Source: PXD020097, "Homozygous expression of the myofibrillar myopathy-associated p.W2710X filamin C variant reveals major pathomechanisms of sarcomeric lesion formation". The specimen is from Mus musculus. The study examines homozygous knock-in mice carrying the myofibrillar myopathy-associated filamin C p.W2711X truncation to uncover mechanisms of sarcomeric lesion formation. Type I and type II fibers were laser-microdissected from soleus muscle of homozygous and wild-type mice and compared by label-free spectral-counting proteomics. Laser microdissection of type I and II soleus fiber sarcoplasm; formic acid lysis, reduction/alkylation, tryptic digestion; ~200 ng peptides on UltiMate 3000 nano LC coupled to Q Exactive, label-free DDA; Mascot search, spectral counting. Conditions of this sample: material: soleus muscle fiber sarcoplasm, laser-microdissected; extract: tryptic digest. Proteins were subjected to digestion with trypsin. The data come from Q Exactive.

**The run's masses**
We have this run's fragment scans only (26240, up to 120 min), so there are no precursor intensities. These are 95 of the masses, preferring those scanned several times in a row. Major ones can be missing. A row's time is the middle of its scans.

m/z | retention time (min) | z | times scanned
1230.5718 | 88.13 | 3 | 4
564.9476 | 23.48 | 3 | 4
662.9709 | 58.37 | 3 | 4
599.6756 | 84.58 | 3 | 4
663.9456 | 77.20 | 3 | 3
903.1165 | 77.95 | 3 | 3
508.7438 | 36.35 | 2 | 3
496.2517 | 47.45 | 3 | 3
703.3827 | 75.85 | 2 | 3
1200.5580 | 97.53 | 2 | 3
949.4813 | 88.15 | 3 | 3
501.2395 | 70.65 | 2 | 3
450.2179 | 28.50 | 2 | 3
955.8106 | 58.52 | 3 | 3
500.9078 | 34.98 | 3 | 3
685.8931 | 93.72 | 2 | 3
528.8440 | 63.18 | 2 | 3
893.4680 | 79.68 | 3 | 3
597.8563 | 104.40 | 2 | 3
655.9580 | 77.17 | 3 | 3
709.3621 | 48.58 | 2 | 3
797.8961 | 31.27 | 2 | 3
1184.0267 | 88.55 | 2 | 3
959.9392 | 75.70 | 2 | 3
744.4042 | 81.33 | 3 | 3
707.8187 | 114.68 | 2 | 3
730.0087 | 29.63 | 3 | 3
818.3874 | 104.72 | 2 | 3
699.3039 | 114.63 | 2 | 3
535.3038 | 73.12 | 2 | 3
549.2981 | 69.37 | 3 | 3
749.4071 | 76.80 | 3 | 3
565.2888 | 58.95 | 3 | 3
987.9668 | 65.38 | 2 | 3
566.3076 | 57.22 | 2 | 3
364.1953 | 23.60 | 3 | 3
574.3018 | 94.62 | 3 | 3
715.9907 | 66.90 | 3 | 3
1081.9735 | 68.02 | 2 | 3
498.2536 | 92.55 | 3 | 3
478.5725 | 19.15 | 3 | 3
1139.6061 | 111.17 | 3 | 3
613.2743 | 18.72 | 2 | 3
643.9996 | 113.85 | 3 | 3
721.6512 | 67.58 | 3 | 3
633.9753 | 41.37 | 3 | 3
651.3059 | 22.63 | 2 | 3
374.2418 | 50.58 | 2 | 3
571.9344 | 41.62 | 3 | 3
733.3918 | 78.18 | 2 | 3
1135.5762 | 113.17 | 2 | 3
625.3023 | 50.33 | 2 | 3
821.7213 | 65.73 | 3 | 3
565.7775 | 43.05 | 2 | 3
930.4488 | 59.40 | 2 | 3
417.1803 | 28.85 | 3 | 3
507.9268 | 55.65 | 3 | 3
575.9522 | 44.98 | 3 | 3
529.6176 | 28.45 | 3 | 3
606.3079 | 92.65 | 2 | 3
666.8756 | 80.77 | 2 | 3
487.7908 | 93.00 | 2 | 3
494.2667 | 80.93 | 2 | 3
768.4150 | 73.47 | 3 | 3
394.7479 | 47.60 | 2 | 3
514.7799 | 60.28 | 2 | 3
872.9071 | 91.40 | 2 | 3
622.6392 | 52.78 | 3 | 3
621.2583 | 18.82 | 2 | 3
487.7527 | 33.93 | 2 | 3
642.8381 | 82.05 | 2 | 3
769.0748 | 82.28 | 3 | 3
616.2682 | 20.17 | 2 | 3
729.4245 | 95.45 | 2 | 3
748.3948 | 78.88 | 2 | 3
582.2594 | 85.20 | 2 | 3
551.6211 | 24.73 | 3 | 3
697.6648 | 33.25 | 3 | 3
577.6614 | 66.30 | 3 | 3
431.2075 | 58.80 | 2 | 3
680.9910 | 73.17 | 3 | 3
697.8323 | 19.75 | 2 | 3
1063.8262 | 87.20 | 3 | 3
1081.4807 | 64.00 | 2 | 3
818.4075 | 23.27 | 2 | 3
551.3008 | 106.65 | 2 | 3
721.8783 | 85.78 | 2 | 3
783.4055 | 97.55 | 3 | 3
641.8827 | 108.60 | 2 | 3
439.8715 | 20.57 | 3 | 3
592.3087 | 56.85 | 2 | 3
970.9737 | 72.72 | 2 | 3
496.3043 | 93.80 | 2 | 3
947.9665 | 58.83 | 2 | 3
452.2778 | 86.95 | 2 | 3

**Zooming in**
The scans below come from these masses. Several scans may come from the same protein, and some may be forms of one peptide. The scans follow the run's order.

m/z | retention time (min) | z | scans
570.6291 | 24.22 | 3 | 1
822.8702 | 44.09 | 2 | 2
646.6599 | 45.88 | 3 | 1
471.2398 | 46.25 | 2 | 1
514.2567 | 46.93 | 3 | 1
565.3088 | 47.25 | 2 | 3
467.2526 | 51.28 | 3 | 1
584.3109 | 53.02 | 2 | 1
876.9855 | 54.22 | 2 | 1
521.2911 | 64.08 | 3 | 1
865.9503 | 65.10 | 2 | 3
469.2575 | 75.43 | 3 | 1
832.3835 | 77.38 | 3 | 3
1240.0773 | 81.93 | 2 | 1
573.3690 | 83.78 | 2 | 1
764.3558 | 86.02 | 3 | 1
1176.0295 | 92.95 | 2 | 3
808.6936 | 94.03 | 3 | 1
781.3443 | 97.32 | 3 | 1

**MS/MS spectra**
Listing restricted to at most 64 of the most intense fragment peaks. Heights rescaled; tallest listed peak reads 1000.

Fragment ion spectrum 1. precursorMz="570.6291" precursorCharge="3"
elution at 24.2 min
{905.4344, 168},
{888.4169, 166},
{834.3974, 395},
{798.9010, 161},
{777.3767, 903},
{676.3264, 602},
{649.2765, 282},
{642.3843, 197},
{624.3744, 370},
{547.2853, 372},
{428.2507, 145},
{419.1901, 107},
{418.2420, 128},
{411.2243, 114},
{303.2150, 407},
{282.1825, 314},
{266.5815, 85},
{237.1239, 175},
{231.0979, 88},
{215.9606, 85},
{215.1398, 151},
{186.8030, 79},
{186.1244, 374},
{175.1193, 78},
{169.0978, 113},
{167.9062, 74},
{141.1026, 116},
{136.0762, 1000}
Best candidate: (+57.02)-IKELTYQTEEDRK [toss-up, 45%]; else IK(+57.02)ELTYQTEEDRK [long shot, 25%]
From: Myosin-7 (Myh7, Q91Z83), if the peptide is right
Labelled peaks for the leading candidate:
mz,ion
136.0762,immonium Y
141.1026,b2-H2O^2
215.1398,int(LT)
231.0979,int(TE)
282.1825,b2-NH3
303.2150,y2
411.2243,b3-NH3
418.2420,y3
428.2507,b3
547.2853,y4
624.3744,b5-H2O
642.3843,b5
676.3264,y5
777.3767,y6
888.4169,y7-NH3
905.4344,y7

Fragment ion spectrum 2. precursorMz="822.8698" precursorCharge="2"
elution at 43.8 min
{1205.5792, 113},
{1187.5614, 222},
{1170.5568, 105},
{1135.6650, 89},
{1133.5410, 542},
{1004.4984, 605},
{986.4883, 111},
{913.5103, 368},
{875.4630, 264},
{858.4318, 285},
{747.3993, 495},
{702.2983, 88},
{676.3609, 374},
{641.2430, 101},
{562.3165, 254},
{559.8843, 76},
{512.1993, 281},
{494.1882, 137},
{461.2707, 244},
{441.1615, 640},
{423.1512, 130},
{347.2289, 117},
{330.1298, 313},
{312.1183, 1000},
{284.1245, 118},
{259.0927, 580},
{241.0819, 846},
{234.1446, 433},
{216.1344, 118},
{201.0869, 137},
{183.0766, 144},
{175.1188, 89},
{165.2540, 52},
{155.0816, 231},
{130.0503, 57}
Best candidate: (-17.03)-QAEEAEEQANTNLSK [near certain, 99%]
From: Myosin-7 (Myh7, Q91Z83) (or a close relative)
Labelled peaks:
mz,ion
155.0816,a2
183.0766,b2
201.0869,int(AE)
216.1344,y2-H2O
234.1446,y2
241.0819,int(EE-H2O)
259.0927,int(EE)
284.1245,a3
312.1183,b3
330.1298,int(AEE)
347.2289,y3
423.1512,b4-H2O
441.1615,b4
461.2707,y4
494.1882,b5-H2O
512.1993,b5
562.3165,y5
641.2430,b6
676.3609,y6
747.3993,y7
858.4318,y8-NH3
875.4630,y8
986.4883,y9-H2O
1004.4984,y9
1133.5410,y10
1187.5614,y11-NH3

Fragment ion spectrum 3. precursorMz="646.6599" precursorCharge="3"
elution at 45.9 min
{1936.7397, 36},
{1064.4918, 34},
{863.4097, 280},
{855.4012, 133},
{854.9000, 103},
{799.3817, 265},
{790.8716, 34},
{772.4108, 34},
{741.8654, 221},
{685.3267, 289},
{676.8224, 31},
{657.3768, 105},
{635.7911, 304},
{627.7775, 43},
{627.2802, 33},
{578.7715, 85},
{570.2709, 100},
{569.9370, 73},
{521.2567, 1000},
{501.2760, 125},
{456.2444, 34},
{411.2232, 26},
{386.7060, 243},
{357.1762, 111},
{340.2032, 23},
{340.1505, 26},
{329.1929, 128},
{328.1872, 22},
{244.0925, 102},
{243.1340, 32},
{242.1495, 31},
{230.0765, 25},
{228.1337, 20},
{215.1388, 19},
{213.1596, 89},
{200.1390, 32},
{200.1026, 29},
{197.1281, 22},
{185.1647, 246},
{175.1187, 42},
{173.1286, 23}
Best candidate: VLQDLVNDGPDDRPAGTR [near certain, 99%]
From: PDZ and LIM domain protein 3 (Pdlim3, O70209)
Labelled peaks:
mz,ion
175.1187,y1
185.1647,a2
213.1596,b2
230.0765,int(ND)
242.1495,int(LQ)
244.0925,int(QD)
328.1872,int(DLV)
329.1929,y6^2
357.1762,int(LQD)
386.7060,y7^2
456.2444,b4
501.2760,y5
521.2567,y10^2
578.7715,y11^2
627.2802,y12-NH3^2
627.7775,y12-NH3^2 M+1
635.7911,y12^2
657.3768,y6
685.3267,y13^2
741.8654,y14^2
772.4108,y7
790.8716,y15-NH3^2
799.3817,y15^2
854.9000,y16-NH3^2
855.4012,y16-NH3^2 M+1
863.4097,y16^2

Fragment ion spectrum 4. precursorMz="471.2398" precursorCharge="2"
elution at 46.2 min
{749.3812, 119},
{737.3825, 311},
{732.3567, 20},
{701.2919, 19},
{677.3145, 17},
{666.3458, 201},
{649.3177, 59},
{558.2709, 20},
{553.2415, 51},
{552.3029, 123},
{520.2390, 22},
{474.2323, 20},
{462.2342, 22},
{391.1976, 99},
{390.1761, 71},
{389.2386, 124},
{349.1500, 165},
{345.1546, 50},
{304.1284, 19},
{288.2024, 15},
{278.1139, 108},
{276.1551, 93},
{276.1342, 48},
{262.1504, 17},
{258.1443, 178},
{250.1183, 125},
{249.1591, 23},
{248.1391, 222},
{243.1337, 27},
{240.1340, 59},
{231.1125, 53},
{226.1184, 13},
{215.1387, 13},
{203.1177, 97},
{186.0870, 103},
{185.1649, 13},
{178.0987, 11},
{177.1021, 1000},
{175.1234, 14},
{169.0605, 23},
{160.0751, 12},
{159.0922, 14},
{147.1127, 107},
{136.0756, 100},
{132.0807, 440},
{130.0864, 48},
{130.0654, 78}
Best candidate: (+57.02)-FANYIEK [very likely, 90%]
From: Desmin (Des, P31001)
Labelled peaks:
mz,ion
130.0864,y1-NH3
136.0756,immonium Y
147.1127,y1
177.1021,a1
186.0870,int(AN)
215.1387,int(IE-CO)
243.1337,int(IE)
248.1391,a2
250.1183,int(NY-CO)
258.1443,y2-H2O
276.1342,b2
276.1551,y2
278.1139,int(NY)
349.1500,int(ANY)
389.2386,y3
390.1761,b3
391.1976,int(NYI)
462.2342,precursor-H2O^2
520.2390,int(NYIE)
552.3029,y4
553.2415,b4
649.3177,y5-NH3
666.3458,y5
737.3825,y6

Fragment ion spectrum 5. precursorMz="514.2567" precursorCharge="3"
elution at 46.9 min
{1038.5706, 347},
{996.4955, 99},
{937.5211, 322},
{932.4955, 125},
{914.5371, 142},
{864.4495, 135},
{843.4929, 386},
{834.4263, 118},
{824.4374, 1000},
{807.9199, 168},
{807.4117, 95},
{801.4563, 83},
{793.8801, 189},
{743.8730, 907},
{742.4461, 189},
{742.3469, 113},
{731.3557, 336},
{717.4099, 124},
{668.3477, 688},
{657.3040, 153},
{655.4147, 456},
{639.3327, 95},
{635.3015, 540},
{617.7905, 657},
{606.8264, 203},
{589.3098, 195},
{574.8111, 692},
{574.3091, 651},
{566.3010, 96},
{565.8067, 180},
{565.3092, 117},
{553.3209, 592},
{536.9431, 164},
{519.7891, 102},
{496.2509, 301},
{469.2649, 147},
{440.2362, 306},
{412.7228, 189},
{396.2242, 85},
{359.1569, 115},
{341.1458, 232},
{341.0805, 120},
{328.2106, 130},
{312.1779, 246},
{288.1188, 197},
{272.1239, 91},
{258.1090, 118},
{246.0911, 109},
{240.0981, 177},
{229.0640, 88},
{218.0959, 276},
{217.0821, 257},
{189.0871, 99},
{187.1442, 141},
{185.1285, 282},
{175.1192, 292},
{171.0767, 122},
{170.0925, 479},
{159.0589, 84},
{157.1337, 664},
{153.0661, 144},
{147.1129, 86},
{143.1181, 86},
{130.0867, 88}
Best candidate: NMEQTIK(+27.99)DLQHR [very likely, 90%]
From: Myosin-7 (Myh7, Q91Z83) (or a close relative)
Labelled peaks:
mz,ion
175.1192,y1
218.0959,a2
229.0640,b2-NH3
246.0911,b2
312.1779,y2
341.1458,int(EQT-H2O)
359.1569,int(EQT)
412.7228,y6^2
440.2362,y3
469.2649,y7^2
519.7891,y8^2
553.3209,y4
574.8111,y9-H2O^2
639.3327,y10-H2O^2
668.3477,y5
807.4117,y6-NH3
824.4374,y6
937.5211,y7
1038.5706,y8

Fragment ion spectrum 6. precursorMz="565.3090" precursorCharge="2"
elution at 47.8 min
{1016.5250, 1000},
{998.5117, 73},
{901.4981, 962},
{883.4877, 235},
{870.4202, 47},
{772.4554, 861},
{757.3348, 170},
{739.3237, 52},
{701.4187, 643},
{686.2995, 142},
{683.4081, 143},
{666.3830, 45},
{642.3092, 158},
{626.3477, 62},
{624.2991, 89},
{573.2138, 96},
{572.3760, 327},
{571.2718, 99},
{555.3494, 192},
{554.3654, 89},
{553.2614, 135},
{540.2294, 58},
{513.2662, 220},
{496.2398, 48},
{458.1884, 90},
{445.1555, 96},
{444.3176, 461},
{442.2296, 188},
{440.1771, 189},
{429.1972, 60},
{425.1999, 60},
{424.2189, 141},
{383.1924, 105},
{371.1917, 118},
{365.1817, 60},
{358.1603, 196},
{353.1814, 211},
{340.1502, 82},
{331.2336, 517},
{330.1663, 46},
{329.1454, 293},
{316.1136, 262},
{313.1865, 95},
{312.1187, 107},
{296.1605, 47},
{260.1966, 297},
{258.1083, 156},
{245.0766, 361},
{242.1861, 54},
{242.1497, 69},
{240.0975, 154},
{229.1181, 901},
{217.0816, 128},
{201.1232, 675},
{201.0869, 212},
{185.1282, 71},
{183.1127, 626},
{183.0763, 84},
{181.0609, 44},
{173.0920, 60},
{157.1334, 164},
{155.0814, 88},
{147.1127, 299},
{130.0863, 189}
Best candidate: LDEAEQLALK [toss-up, 50%]; else LDEAEQIALK [toss-up, 50%]
From: Myosin-7 (Myh7, Q91Z83) (or a close relative)
Labelled peaks for the leading candidate:
mz,ion
130.0863,y1-NH3
147.1127,y1
157.1334,int(LA-CO)
173.0920,int(EA-CO)
183.0763,int(EA-H2O)
185.1282,int(LA)
201.0869,int(EA)
201.1232,a2
217.0816,int(DE-CO)
229.1181,b2
240.0975,int(EQ-H2O)
242.1497,int(QL)
242.1861,y2-H2O
245.0766,int(DE)
258.1083,int(EQ)
260.1966,y2
313.1865,int(QLA)
316.1136,int(DEA)
329.1454,int(AEQ)
330.1663,a3
331.2336,y3
340.1502,b3-H2O
353.1814,int(EQL-H2O)
358.1603,b3
371.1917,int(EQL)
429.1972,b4
442.2296,int(AEQL)
444.3176,y4
445.1555,int(DEAE)
458.1884,int(EAEQ)
540.2294,b5-H2O
555.3494,y5-NH3
572.3760,y5
683.4081,y6-H2O
686.2995,b6
701.4187,y6
772.4554,y7
870.4202,b8
883.4877,y8-H2O
901.4981,y8
998.5117,y9-H2O
1016.5250,y9

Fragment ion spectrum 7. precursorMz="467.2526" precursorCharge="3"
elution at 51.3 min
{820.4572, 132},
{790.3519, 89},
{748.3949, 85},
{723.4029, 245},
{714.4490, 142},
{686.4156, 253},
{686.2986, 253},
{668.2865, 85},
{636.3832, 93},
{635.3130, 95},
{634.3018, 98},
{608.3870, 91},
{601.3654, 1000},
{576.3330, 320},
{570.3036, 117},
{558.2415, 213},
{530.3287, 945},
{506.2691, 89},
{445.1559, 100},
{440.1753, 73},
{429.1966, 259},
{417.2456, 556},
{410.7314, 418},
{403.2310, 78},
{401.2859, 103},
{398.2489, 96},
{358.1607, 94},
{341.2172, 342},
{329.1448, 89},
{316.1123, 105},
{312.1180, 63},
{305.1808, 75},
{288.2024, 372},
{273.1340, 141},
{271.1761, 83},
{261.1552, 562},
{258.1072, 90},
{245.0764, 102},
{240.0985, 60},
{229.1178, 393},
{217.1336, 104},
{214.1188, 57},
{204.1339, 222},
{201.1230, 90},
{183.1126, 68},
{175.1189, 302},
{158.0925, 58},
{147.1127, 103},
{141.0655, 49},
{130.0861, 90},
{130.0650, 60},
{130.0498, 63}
Best candidate: LDEAEQLALK(+27.99)GGK [toss-up, 45%]; else LDEAEQIALK(+27.99)GGK [toss-up, 45%]
From: Myosin-7 (Myh7, Q91Z83) (or a close relative)
Labelled peaks for the leading candidate:
mz,ion
130.0861,y1-NH3
147.1127,y1
201.1230,a2
204.1339,y2
214.1188,int(K(+27.99)G)
229.1178,b2
240.0985,int(EQ-H2O)
245.0764,int(DE)
258.1072,int(EQ)
261.1552,y3
316.1123,int(DEA)
329.1448,int(AEQ)
341.2172,int(ALK(+27.99))
358.1607,b3
417.2456,y4
429.1966,b4
445.1559,int(DEAE)
530.3287,y5
558.2415,b5
570.3036,b10^2
601.3654,y6
635.3130,y12-NH3^2
668.2865,b6-H2O
686.2986,b6
714.4490,y7

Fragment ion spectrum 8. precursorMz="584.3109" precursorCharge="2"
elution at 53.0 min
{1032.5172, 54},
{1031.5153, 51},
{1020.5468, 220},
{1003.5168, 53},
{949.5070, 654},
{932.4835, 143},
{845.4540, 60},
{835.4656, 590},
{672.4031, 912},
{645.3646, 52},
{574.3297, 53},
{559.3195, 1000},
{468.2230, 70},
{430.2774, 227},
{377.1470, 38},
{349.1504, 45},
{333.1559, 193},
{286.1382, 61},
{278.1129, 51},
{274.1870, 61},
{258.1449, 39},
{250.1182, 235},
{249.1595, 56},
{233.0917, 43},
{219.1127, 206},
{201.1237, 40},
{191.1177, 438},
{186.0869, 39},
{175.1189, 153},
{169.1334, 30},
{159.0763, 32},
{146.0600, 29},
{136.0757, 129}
Best candidate: FANYIEK(+27.99)VR [very likely, 90%]
From: Desmin (Des, P31001)
Labelled peaks:
mz,ion
136.0757,immonium Y
175.1189,y1
186.0869,int(AN)
191.1177,a2
219.1127,b2
250.1182,int(NY-CO)
258.1449,int(EK(+27.99)-CO)
274.1870,y2
278.1129,int(NY)
286.1382,int(EK(+27.99))
333.1559,b3
349.1504,int(ANY)
430.2774,y3
559.3195,y4
672.4031,y5
835.4656,y6
932.4835,y7-NH3
949.5070,y7
1003.5168,y8-NH3
1020.5468,y8

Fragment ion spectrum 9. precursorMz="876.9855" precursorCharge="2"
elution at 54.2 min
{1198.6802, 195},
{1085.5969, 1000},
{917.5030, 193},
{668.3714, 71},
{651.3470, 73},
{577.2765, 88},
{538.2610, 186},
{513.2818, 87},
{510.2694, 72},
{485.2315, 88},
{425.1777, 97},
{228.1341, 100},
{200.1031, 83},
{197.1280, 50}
Best candidate: GAAQNIIPASTGAAK(+27.99)AVGK [long shot, 30%]
From: Glyceraldehyde-3-phosphate dehydrogenase (Gapdh, P16858), if the peptide is right
Labelled peaks:
mz,ion
200.1031,b3
228.1341,int(NI)
425.1777,b5-NH3
538.2610,b6-NH3
651.3470,b7-NH3
668.3714,b7
917.5030,y10
1085.5969,y12
1198.6802,y13

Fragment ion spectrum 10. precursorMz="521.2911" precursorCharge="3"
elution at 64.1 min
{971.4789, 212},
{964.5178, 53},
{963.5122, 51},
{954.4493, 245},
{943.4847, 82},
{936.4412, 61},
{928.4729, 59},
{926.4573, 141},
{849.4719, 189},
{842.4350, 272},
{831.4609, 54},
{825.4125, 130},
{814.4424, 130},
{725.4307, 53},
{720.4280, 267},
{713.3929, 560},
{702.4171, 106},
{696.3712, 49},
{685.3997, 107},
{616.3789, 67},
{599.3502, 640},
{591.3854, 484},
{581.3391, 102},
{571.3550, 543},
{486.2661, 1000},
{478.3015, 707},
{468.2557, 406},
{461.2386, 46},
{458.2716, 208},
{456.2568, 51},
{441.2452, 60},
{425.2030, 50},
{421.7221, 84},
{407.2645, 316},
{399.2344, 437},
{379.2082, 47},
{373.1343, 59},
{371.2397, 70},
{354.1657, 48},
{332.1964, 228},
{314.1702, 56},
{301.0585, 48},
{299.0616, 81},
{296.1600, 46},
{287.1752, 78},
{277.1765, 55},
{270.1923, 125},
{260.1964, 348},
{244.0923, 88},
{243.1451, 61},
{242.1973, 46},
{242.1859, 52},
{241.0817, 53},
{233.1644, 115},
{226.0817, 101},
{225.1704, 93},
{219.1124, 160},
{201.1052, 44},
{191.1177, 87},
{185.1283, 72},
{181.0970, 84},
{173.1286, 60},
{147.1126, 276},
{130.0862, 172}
Best candidate: RIESLNEEIAFLK [near certain, 99%]
From: Desmin (Des, P31001)
Labelled peaks:
mz,ion
130.0862,y1-NH3
147.1126,y1
185.1283,int(IA)
191.1177,b3-H2O^2
219.1124,int(AF)
226.0817,int(NE-H2O)
242.1859,y2-H2O
242.1973,a2
244.0923,int(NE)
260.1964,y2
270.1923,b2
296.1600,int(EIA-H2O)
314.1702,int(EIA)
332.1964,int(IAF)
371.2397,a3
373.1343,int(NEE)
399.2344,b3
407.2645,y3
421.7221,b7^2
458.2716,a4
461.2386,int(EIAF)
468.2557,b4-H2O
478.3015,y4
486.2661,b4
571.3550,a5
581.3391,b5-H2O
591.3854,y5
599.3502,b5
685.3997,a6
696.3712,b6-NH3
702.4171,y6-H2O
713.3929,b6
720.4280,y6
814.4424,a7
825.4125,b7-NH3
831.4609,y7-H2O
842.4350,b7
849.4719,y7
943.4847,a8
954.4493,b8-NH3
963.5122,y8
964.5178,y8 M+1
971.4789,b8

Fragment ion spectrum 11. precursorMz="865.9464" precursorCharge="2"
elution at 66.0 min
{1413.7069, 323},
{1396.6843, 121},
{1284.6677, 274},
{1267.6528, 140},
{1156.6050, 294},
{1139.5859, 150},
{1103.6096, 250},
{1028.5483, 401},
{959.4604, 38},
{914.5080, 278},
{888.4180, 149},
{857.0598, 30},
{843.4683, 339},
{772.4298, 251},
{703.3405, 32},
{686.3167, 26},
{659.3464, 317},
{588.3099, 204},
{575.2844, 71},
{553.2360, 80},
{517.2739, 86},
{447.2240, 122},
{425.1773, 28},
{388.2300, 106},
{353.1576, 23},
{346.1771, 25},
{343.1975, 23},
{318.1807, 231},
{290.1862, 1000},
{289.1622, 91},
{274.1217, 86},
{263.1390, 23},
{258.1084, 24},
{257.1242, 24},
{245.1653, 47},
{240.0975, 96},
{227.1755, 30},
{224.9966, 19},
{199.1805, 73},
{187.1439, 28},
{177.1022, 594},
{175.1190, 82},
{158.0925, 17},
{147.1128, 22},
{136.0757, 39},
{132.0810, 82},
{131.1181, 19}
Best candidate: (+57.02)-FLEQQNAALAAEVNR [toss-up, 60%]
From: Desmin (Des, P31001), if the peptide is right
Labelled peaks:
mz,ion
158.0925,y1-NH3
175.1190,y1
177.1022,a1
240.0975,int(EQ-H2O)
257.1242,int(QQ)
258.1084,int(EQ)
289.1622,y2
290.1862,a2
318.1807,b2
388.2300,y3
447.2240,b3
517.2739,y4
575.2844,b4
588.3099,y5
659.3464,y6
686.3167,b5-NH3
703.3405,b5
772.4298,y7
843.4683,y8
888.4180,b7
914.5080,y9
959.4604,b8
1028.5483,y10
1139.5859,y11-NH3
1156.6050,y11
1284.6677,y12
1396.6843,y13-NH3
1413.7069,y13

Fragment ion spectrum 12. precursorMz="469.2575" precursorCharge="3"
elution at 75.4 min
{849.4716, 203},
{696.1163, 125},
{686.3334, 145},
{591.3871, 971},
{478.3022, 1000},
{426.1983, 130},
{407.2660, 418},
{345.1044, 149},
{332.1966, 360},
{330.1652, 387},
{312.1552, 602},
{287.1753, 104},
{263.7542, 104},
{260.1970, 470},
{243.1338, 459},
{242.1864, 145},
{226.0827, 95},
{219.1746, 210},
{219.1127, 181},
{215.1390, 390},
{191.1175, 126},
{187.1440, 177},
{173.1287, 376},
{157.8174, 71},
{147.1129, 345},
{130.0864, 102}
Compared with scan 10, the neutral mass is about 156.10 Da lighter. Recurring here: that scan's y1, y2, y3, y4, y5 and y7. Moved by the same mass: scan 10's b3 to 243.1338 (b2 here), b4 to 330.1652 (b3 here), b7 to 686.3334 (b6 here).
Best candidate: IESLNEEIAFLK [near certain, 99%]
From: Desmin (Des, P31001)
Labelled peaks:
mz,ion
130.0864,y1-NH3
147.1129,y1
191.1175,int(AF-CO)
215.1390,a2
219.1127,int(AF)
242.1864,y2-H2O
243.1338,b2
260.1970,y2
312.1552,b3-H2O
330.1652,b3
332.1966,int(IAF)
407.2660,y3
478.3022,y4
591.3871,y5
686.3334,b6
849.4716,y7

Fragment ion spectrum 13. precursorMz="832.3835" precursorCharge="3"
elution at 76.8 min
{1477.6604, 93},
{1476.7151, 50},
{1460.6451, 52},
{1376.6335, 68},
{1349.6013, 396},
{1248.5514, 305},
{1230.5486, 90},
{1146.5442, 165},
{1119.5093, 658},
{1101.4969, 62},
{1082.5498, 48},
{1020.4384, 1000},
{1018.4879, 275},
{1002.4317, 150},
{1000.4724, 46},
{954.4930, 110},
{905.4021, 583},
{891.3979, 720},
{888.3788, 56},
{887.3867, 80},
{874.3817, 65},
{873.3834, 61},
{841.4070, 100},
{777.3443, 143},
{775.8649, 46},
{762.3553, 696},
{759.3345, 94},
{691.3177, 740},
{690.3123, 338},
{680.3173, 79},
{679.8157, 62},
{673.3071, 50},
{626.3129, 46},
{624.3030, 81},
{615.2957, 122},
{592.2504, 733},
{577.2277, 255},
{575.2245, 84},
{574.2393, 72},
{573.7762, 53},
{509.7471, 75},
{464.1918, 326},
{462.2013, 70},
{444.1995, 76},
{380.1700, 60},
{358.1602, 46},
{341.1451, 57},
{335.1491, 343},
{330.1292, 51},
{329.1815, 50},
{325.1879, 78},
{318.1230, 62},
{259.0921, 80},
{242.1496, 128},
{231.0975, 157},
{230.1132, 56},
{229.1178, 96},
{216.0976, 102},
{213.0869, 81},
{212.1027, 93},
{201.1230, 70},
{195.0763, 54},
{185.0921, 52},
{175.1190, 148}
Best candidate: KM(+15.99)DADLSQLQTEVEEAVQEC(+57.02)R [near certain, 99%]
From: Myosin-7 (Myh7, Q91Z83)
Labelled peaks:
mz,ion
175.1190,y1
201.1230,int(LS)
212.1027,int(QT-H2O)
213.0869,int(TE-H2O)
216.0976,int(SQ)
229.1178,int(DL)
230.1132,int(QT)
231.0975,int(TE)
242.1496,int(QL)
259.0921,int(EE)
318.1230,y2-NH3
329.1815,int(LSQ)
330.1292,int(EEA)
335.1491,y2
358.1602,int(EVE)
380.1700,b7-H2O^2
462.2013,b4
464.1918,y3
509.7471,b9^2
573.7762,b10^2
574.2393,y4-H2O
575.2245,y4-NH3
577.2277,b5
592.2504,y4
615.2957,b11-H2O^2
624.3030,b11^2
626.3129,b6-CH4SO
673.3071,y5-H2O
679.8157,b12-H2O^2
680.3173,b12-H2O^2 M+1
690.3123,b6
691.3177,y5
759.3345,b7-H2O
762.3553,y6
777.3443,b7
841.4070,b8-CH4SO
873.3834,y7-H2O
874.3817,y7-H2O M+1
887.3867,b8-H2O
888.3788,b8-NH3
891.3979,y7
905.4021,b8
954.4930,b9-CH4SO
1000.4724,b9-H2O
1002.4317,y8-H2O
1018.4879,b9
1020.4384,y8
1082.5498,b10-CH4SO
1101.4969,y9-H2O
1119.5093,y9
1146.5442,b10
1248.5514,y10
1349.6013,y11
1376.6335,b12
1477.6604,y12

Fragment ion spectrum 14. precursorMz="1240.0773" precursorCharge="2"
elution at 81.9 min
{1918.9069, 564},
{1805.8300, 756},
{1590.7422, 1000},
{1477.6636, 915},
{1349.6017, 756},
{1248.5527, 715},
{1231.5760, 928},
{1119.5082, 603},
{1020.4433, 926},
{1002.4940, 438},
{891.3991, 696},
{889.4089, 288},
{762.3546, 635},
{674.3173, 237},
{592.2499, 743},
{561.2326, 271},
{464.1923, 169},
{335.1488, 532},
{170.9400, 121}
Against scan 13, the neutral mass is about 15.99 Da lighter. Recurring here: that scan's y4, y6, y7, y8, y9, y10, y11 and y12. Moved by the same mass: scan 13's b5 to 561.2326, b6 to 674.3173, b8 to 889.4089, b9 to 1002.4940.
Best candidate: KMDADLSQLQTEVEEAVQEC(+57.02)R [near certain, 99%]
From: Myosin-7 (Myh7, Q91Z83)
Labelled peaks:
mz,ion
335.1488,y2
464.1923,y3
561.2326,b5
592.2499,y4
674.3173,b6
762.3546,y6
889.4089,b8
891.3991,y7
1002.4940,b9
1020.4433,y8
1119.5082,y9
1248.5527,y10
1349.6017,y11
1477.6636,y12
1590.7422,y13
1805.8300,y15
1918.9069,y16

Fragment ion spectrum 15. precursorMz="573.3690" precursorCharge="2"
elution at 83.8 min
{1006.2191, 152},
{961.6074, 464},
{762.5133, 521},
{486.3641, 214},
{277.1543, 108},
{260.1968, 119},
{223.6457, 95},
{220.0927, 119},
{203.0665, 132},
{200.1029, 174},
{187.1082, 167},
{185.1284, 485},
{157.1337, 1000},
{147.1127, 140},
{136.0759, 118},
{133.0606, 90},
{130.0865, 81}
Best candidate: ALAQYLLLLK [very likely, 95%]
From: Peroxisomal membrane protein 2 (Pxmp2, P42925)
Labelled peaks:
mz,ion
130.0865,y1-NH3
136.0759,immonium Y
147.1127,y1
157.1337,a2
185.1284,b2
200.1029,int(AQ)
260.1968,y2
277.1543,int(YL)
486.3641,y4
762.5133,y6
961.6074,y8

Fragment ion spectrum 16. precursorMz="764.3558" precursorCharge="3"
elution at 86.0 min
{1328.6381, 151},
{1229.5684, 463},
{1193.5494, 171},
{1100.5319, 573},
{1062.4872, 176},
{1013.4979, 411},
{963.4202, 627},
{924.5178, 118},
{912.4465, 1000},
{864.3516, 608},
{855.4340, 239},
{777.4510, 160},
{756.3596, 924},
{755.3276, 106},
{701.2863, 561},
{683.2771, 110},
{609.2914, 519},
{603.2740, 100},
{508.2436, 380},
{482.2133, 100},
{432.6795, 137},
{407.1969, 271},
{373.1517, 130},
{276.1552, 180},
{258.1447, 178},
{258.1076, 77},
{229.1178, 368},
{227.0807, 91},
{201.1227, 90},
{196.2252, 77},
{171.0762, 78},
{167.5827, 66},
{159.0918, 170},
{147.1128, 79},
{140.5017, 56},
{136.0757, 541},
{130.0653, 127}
Best candidate: WGEAGAEYVVESTGVFTTMEK [near certain, 99%]
From: Glyceraldehyde-3-phosphate dehydrogenase (Gapdh, P16858)
Labelled peaks:
mz,ion
136.0757,immonium Y
147.1128,y1
159.0918,immonium W
201.1227,int(VE-CO)
229.1178,int(VE)
258.1076,int(GEA)
258.1447,y2-H2O
276.1552,y2
373.1517,b3
407.1969,y3
508.2436,y4
609.2914,y5
683.2771,b7-H2O
701.2863,b7
756.3596,y6
855.4340,y7
864.3516,b8
912.4465,y8
963.4202,b9
1013.4979,y9
1062.4872,b10
1100.5319,y10
1229.5684,y11
1328.6381,y12

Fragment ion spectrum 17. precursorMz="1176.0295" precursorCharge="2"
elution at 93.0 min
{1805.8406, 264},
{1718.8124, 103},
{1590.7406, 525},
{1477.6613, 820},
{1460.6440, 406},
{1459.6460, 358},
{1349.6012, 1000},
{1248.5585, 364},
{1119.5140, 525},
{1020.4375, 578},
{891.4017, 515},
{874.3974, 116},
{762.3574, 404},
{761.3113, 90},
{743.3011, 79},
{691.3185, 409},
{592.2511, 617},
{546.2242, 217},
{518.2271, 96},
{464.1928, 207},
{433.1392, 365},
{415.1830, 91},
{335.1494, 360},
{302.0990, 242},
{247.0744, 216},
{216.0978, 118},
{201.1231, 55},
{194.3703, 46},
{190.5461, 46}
Against scan 14, this peptide measures about 128.10 Da lighter. The peaks in common include that scan's y7, y8, y9, y10, y11, y12, y13 and y15. Moved by the same mass: scan 14's b5 to 433.1392 (b4 here), b6 to 546.2242 (b5 here), b8 to 761.3113 (b7 here), b9 to 874.3974 (b8 here).
Best candidate: MDADLSQLQTEVEEAVQEC(+57.02)R [near certain, 99%]
From: Myosin-7 (Myh7, Q91Z83)
Labelled peaks:
mz,ion
201.1231,int(LS)
216.0978,int(SQ)
247.0744,b2
302.0990,int(DAD)
335.1494,y2
415.1830,int(DADL)
433.1392,b4
464.1928,y3
518.2271,a5
546.2242,b5
592.2511,y4
691.3185,y5
743.3011,b7-H2O
761.3113,b7
762.3574,y6
874.3974,b8
891.4017,y7
1020.4375,y8
1119.5140,y9
1248.5585,y10
1349.6012,y11
1459.6460,y12-H2O
1460.6440,b13
1477.6613,y12
1590.7406,y13
1718.8124,y14
1805.8406,y15

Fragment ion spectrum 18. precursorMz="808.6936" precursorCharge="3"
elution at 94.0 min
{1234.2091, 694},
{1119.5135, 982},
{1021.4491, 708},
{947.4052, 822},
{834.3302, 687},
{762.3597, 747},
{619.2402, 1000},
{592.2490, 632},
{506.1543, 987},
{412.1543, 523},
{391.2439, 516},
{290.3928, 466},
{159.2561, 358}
Best candidate: (+57.02)-M(+15.99)DADLSQLQTEVEEAVQEC(+57.02)R [toss-up, 40%]
From: Myosin-7 (Myh7, Q91Z83), if the peptide is right
Labelled peaks:
mz,ion
506.1543,b4
592.2490,y4
619.2402,b5
762.3597,y6
834.3302,b7
947.4052,b8
1119.5135,y9

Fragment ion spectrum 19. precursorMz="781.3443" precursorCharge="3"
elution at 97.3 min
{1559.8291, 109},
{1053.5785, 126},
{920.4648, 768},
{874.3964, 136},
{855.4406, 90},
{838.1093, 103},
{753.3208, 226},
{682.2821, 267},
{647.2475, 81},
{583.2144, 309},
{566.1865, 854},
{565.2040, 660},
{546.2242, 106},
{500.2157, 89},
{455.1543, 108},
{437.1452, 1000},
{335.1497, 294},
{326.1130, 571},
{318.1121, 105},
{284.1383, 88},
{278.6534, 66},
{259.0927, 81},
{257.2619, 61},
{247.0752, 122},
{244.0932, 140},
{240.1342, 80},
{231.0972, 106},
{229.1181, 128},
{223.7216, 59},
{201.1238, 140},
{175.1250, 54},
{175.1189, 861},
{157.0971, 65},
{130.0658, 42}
Relative to scan 17, this peptide measures about 9.03 Da lighter. Recurring here: scan 17's b2, b5 and b8. Shifted by that mass: scan 17's y2 to 326.1130, y3 to 455.1543, y4 to 583.2144, y5 to 682.2821, y6 to 753.3208.
Best candidate: MDADLSQLQTEVEEAVQEC(+47.98)R [very likely, 90%]
From: Myosin-7 (Myh7, Q91Z83)
Labelled peaks:
mz,ion
175.1189,y1
201.1238,int(LS)
229.1181,int(DL)
231.0972,int(TE)
247.0752,b2
259.0927,int(EE)
318.1121,b3
326.1130,y2
437.1452,y3-H2O
455.1543,y3
546.2242,b5
565.2040,y4-H2O
566.1865,y4-NH3
583.2144,y4
682.2821,y5
753.3208,y6
874.3964,b8

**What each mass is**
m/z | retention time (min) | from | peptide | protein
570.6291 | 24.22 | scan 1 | (+57.02)-IKELTYQTEEDRK (only a guess) | Myh7, if the peptide is right
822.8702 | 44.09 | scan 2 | (-17.03)-QAEEAEEQANTNLSK | Myh7 (or a close relative)
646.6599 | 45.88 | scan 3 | VLQDLVNDGPDDRPAGTR | Pdlim3
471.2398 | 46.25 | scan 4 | (+57.02)-FANYIEK | Des
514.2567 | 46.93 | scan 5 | NMEQTIK(+27.99)DLQHR | Myh7 (or a close relative)
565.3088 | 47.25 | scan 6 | LDEAEQLALK (I or L uncertain) | Myh7 (or a close relative)
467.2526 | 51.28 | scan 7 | LDEAEQLALK(+27.99)GGK (I or L uncertain) | Myh7 (or a close relative)
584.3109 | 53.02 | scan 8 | FANYIEK(+27.99)VR | Des
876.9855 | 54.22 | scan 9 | GAAQNIIPASTGAAK(+27.99)AVGK (only a guess) | Gapdh, if the peptide is right
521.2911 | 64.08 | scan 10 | RIESLNEEIAFLK | Des
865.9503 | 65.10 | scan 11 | (+57.02)-FLEQQNAALAAEVNR (uncertain) | Des, if the peptide is right
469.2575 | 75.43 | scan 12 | IESLNEEIAFLK | Des
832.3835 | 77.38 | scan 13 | KM(+15.99)DADLSQLQTEVEEAVQEC(+57.02)R | Myh7
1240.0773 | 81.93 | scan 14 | KMDADLSQLQTEVEEAVQEC(+57.02)R | Myh7
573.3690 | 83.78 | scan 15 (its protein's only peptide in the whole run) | ALAQYLLLLK | Pxmp2 (rests on one peptide)
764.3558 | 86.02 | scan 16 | WGEAGAEYVVESTGVFTTMEK | Gapdh
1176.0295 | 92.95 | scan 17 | MDADLSQLQTEVEEAVQEC(+57.02)R | Myh7
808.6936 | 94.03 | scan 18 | (+57.02)-M(+15.99)DADLSQLQTEVEEAVQEC(+57.02)R (only a guess) | Myh7, if the peptide is right
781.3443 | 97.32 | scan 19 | MDADLSQLQTEVEEAVQEC(+47.98)R | Myh7

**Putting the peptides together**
- Scans 2, 5, 6, 7, 13, 14, 17 and 19: 6 peptides of Myosin-7 (Myh7, Q91Z83). These scans cover residues 1729-1749, 1785-1809 and 1881-1895 of its 1935 residues. 4 of the peptides could also come from a close relative. Scans 1 and 18 may belong here too.
- Scans 4, 8, 10 and 12: 4 peptides of Desmin (Des, P31001). These scans cover residues 118-126 and 227-239 of its 469 residues. Scan 11 may belong here too.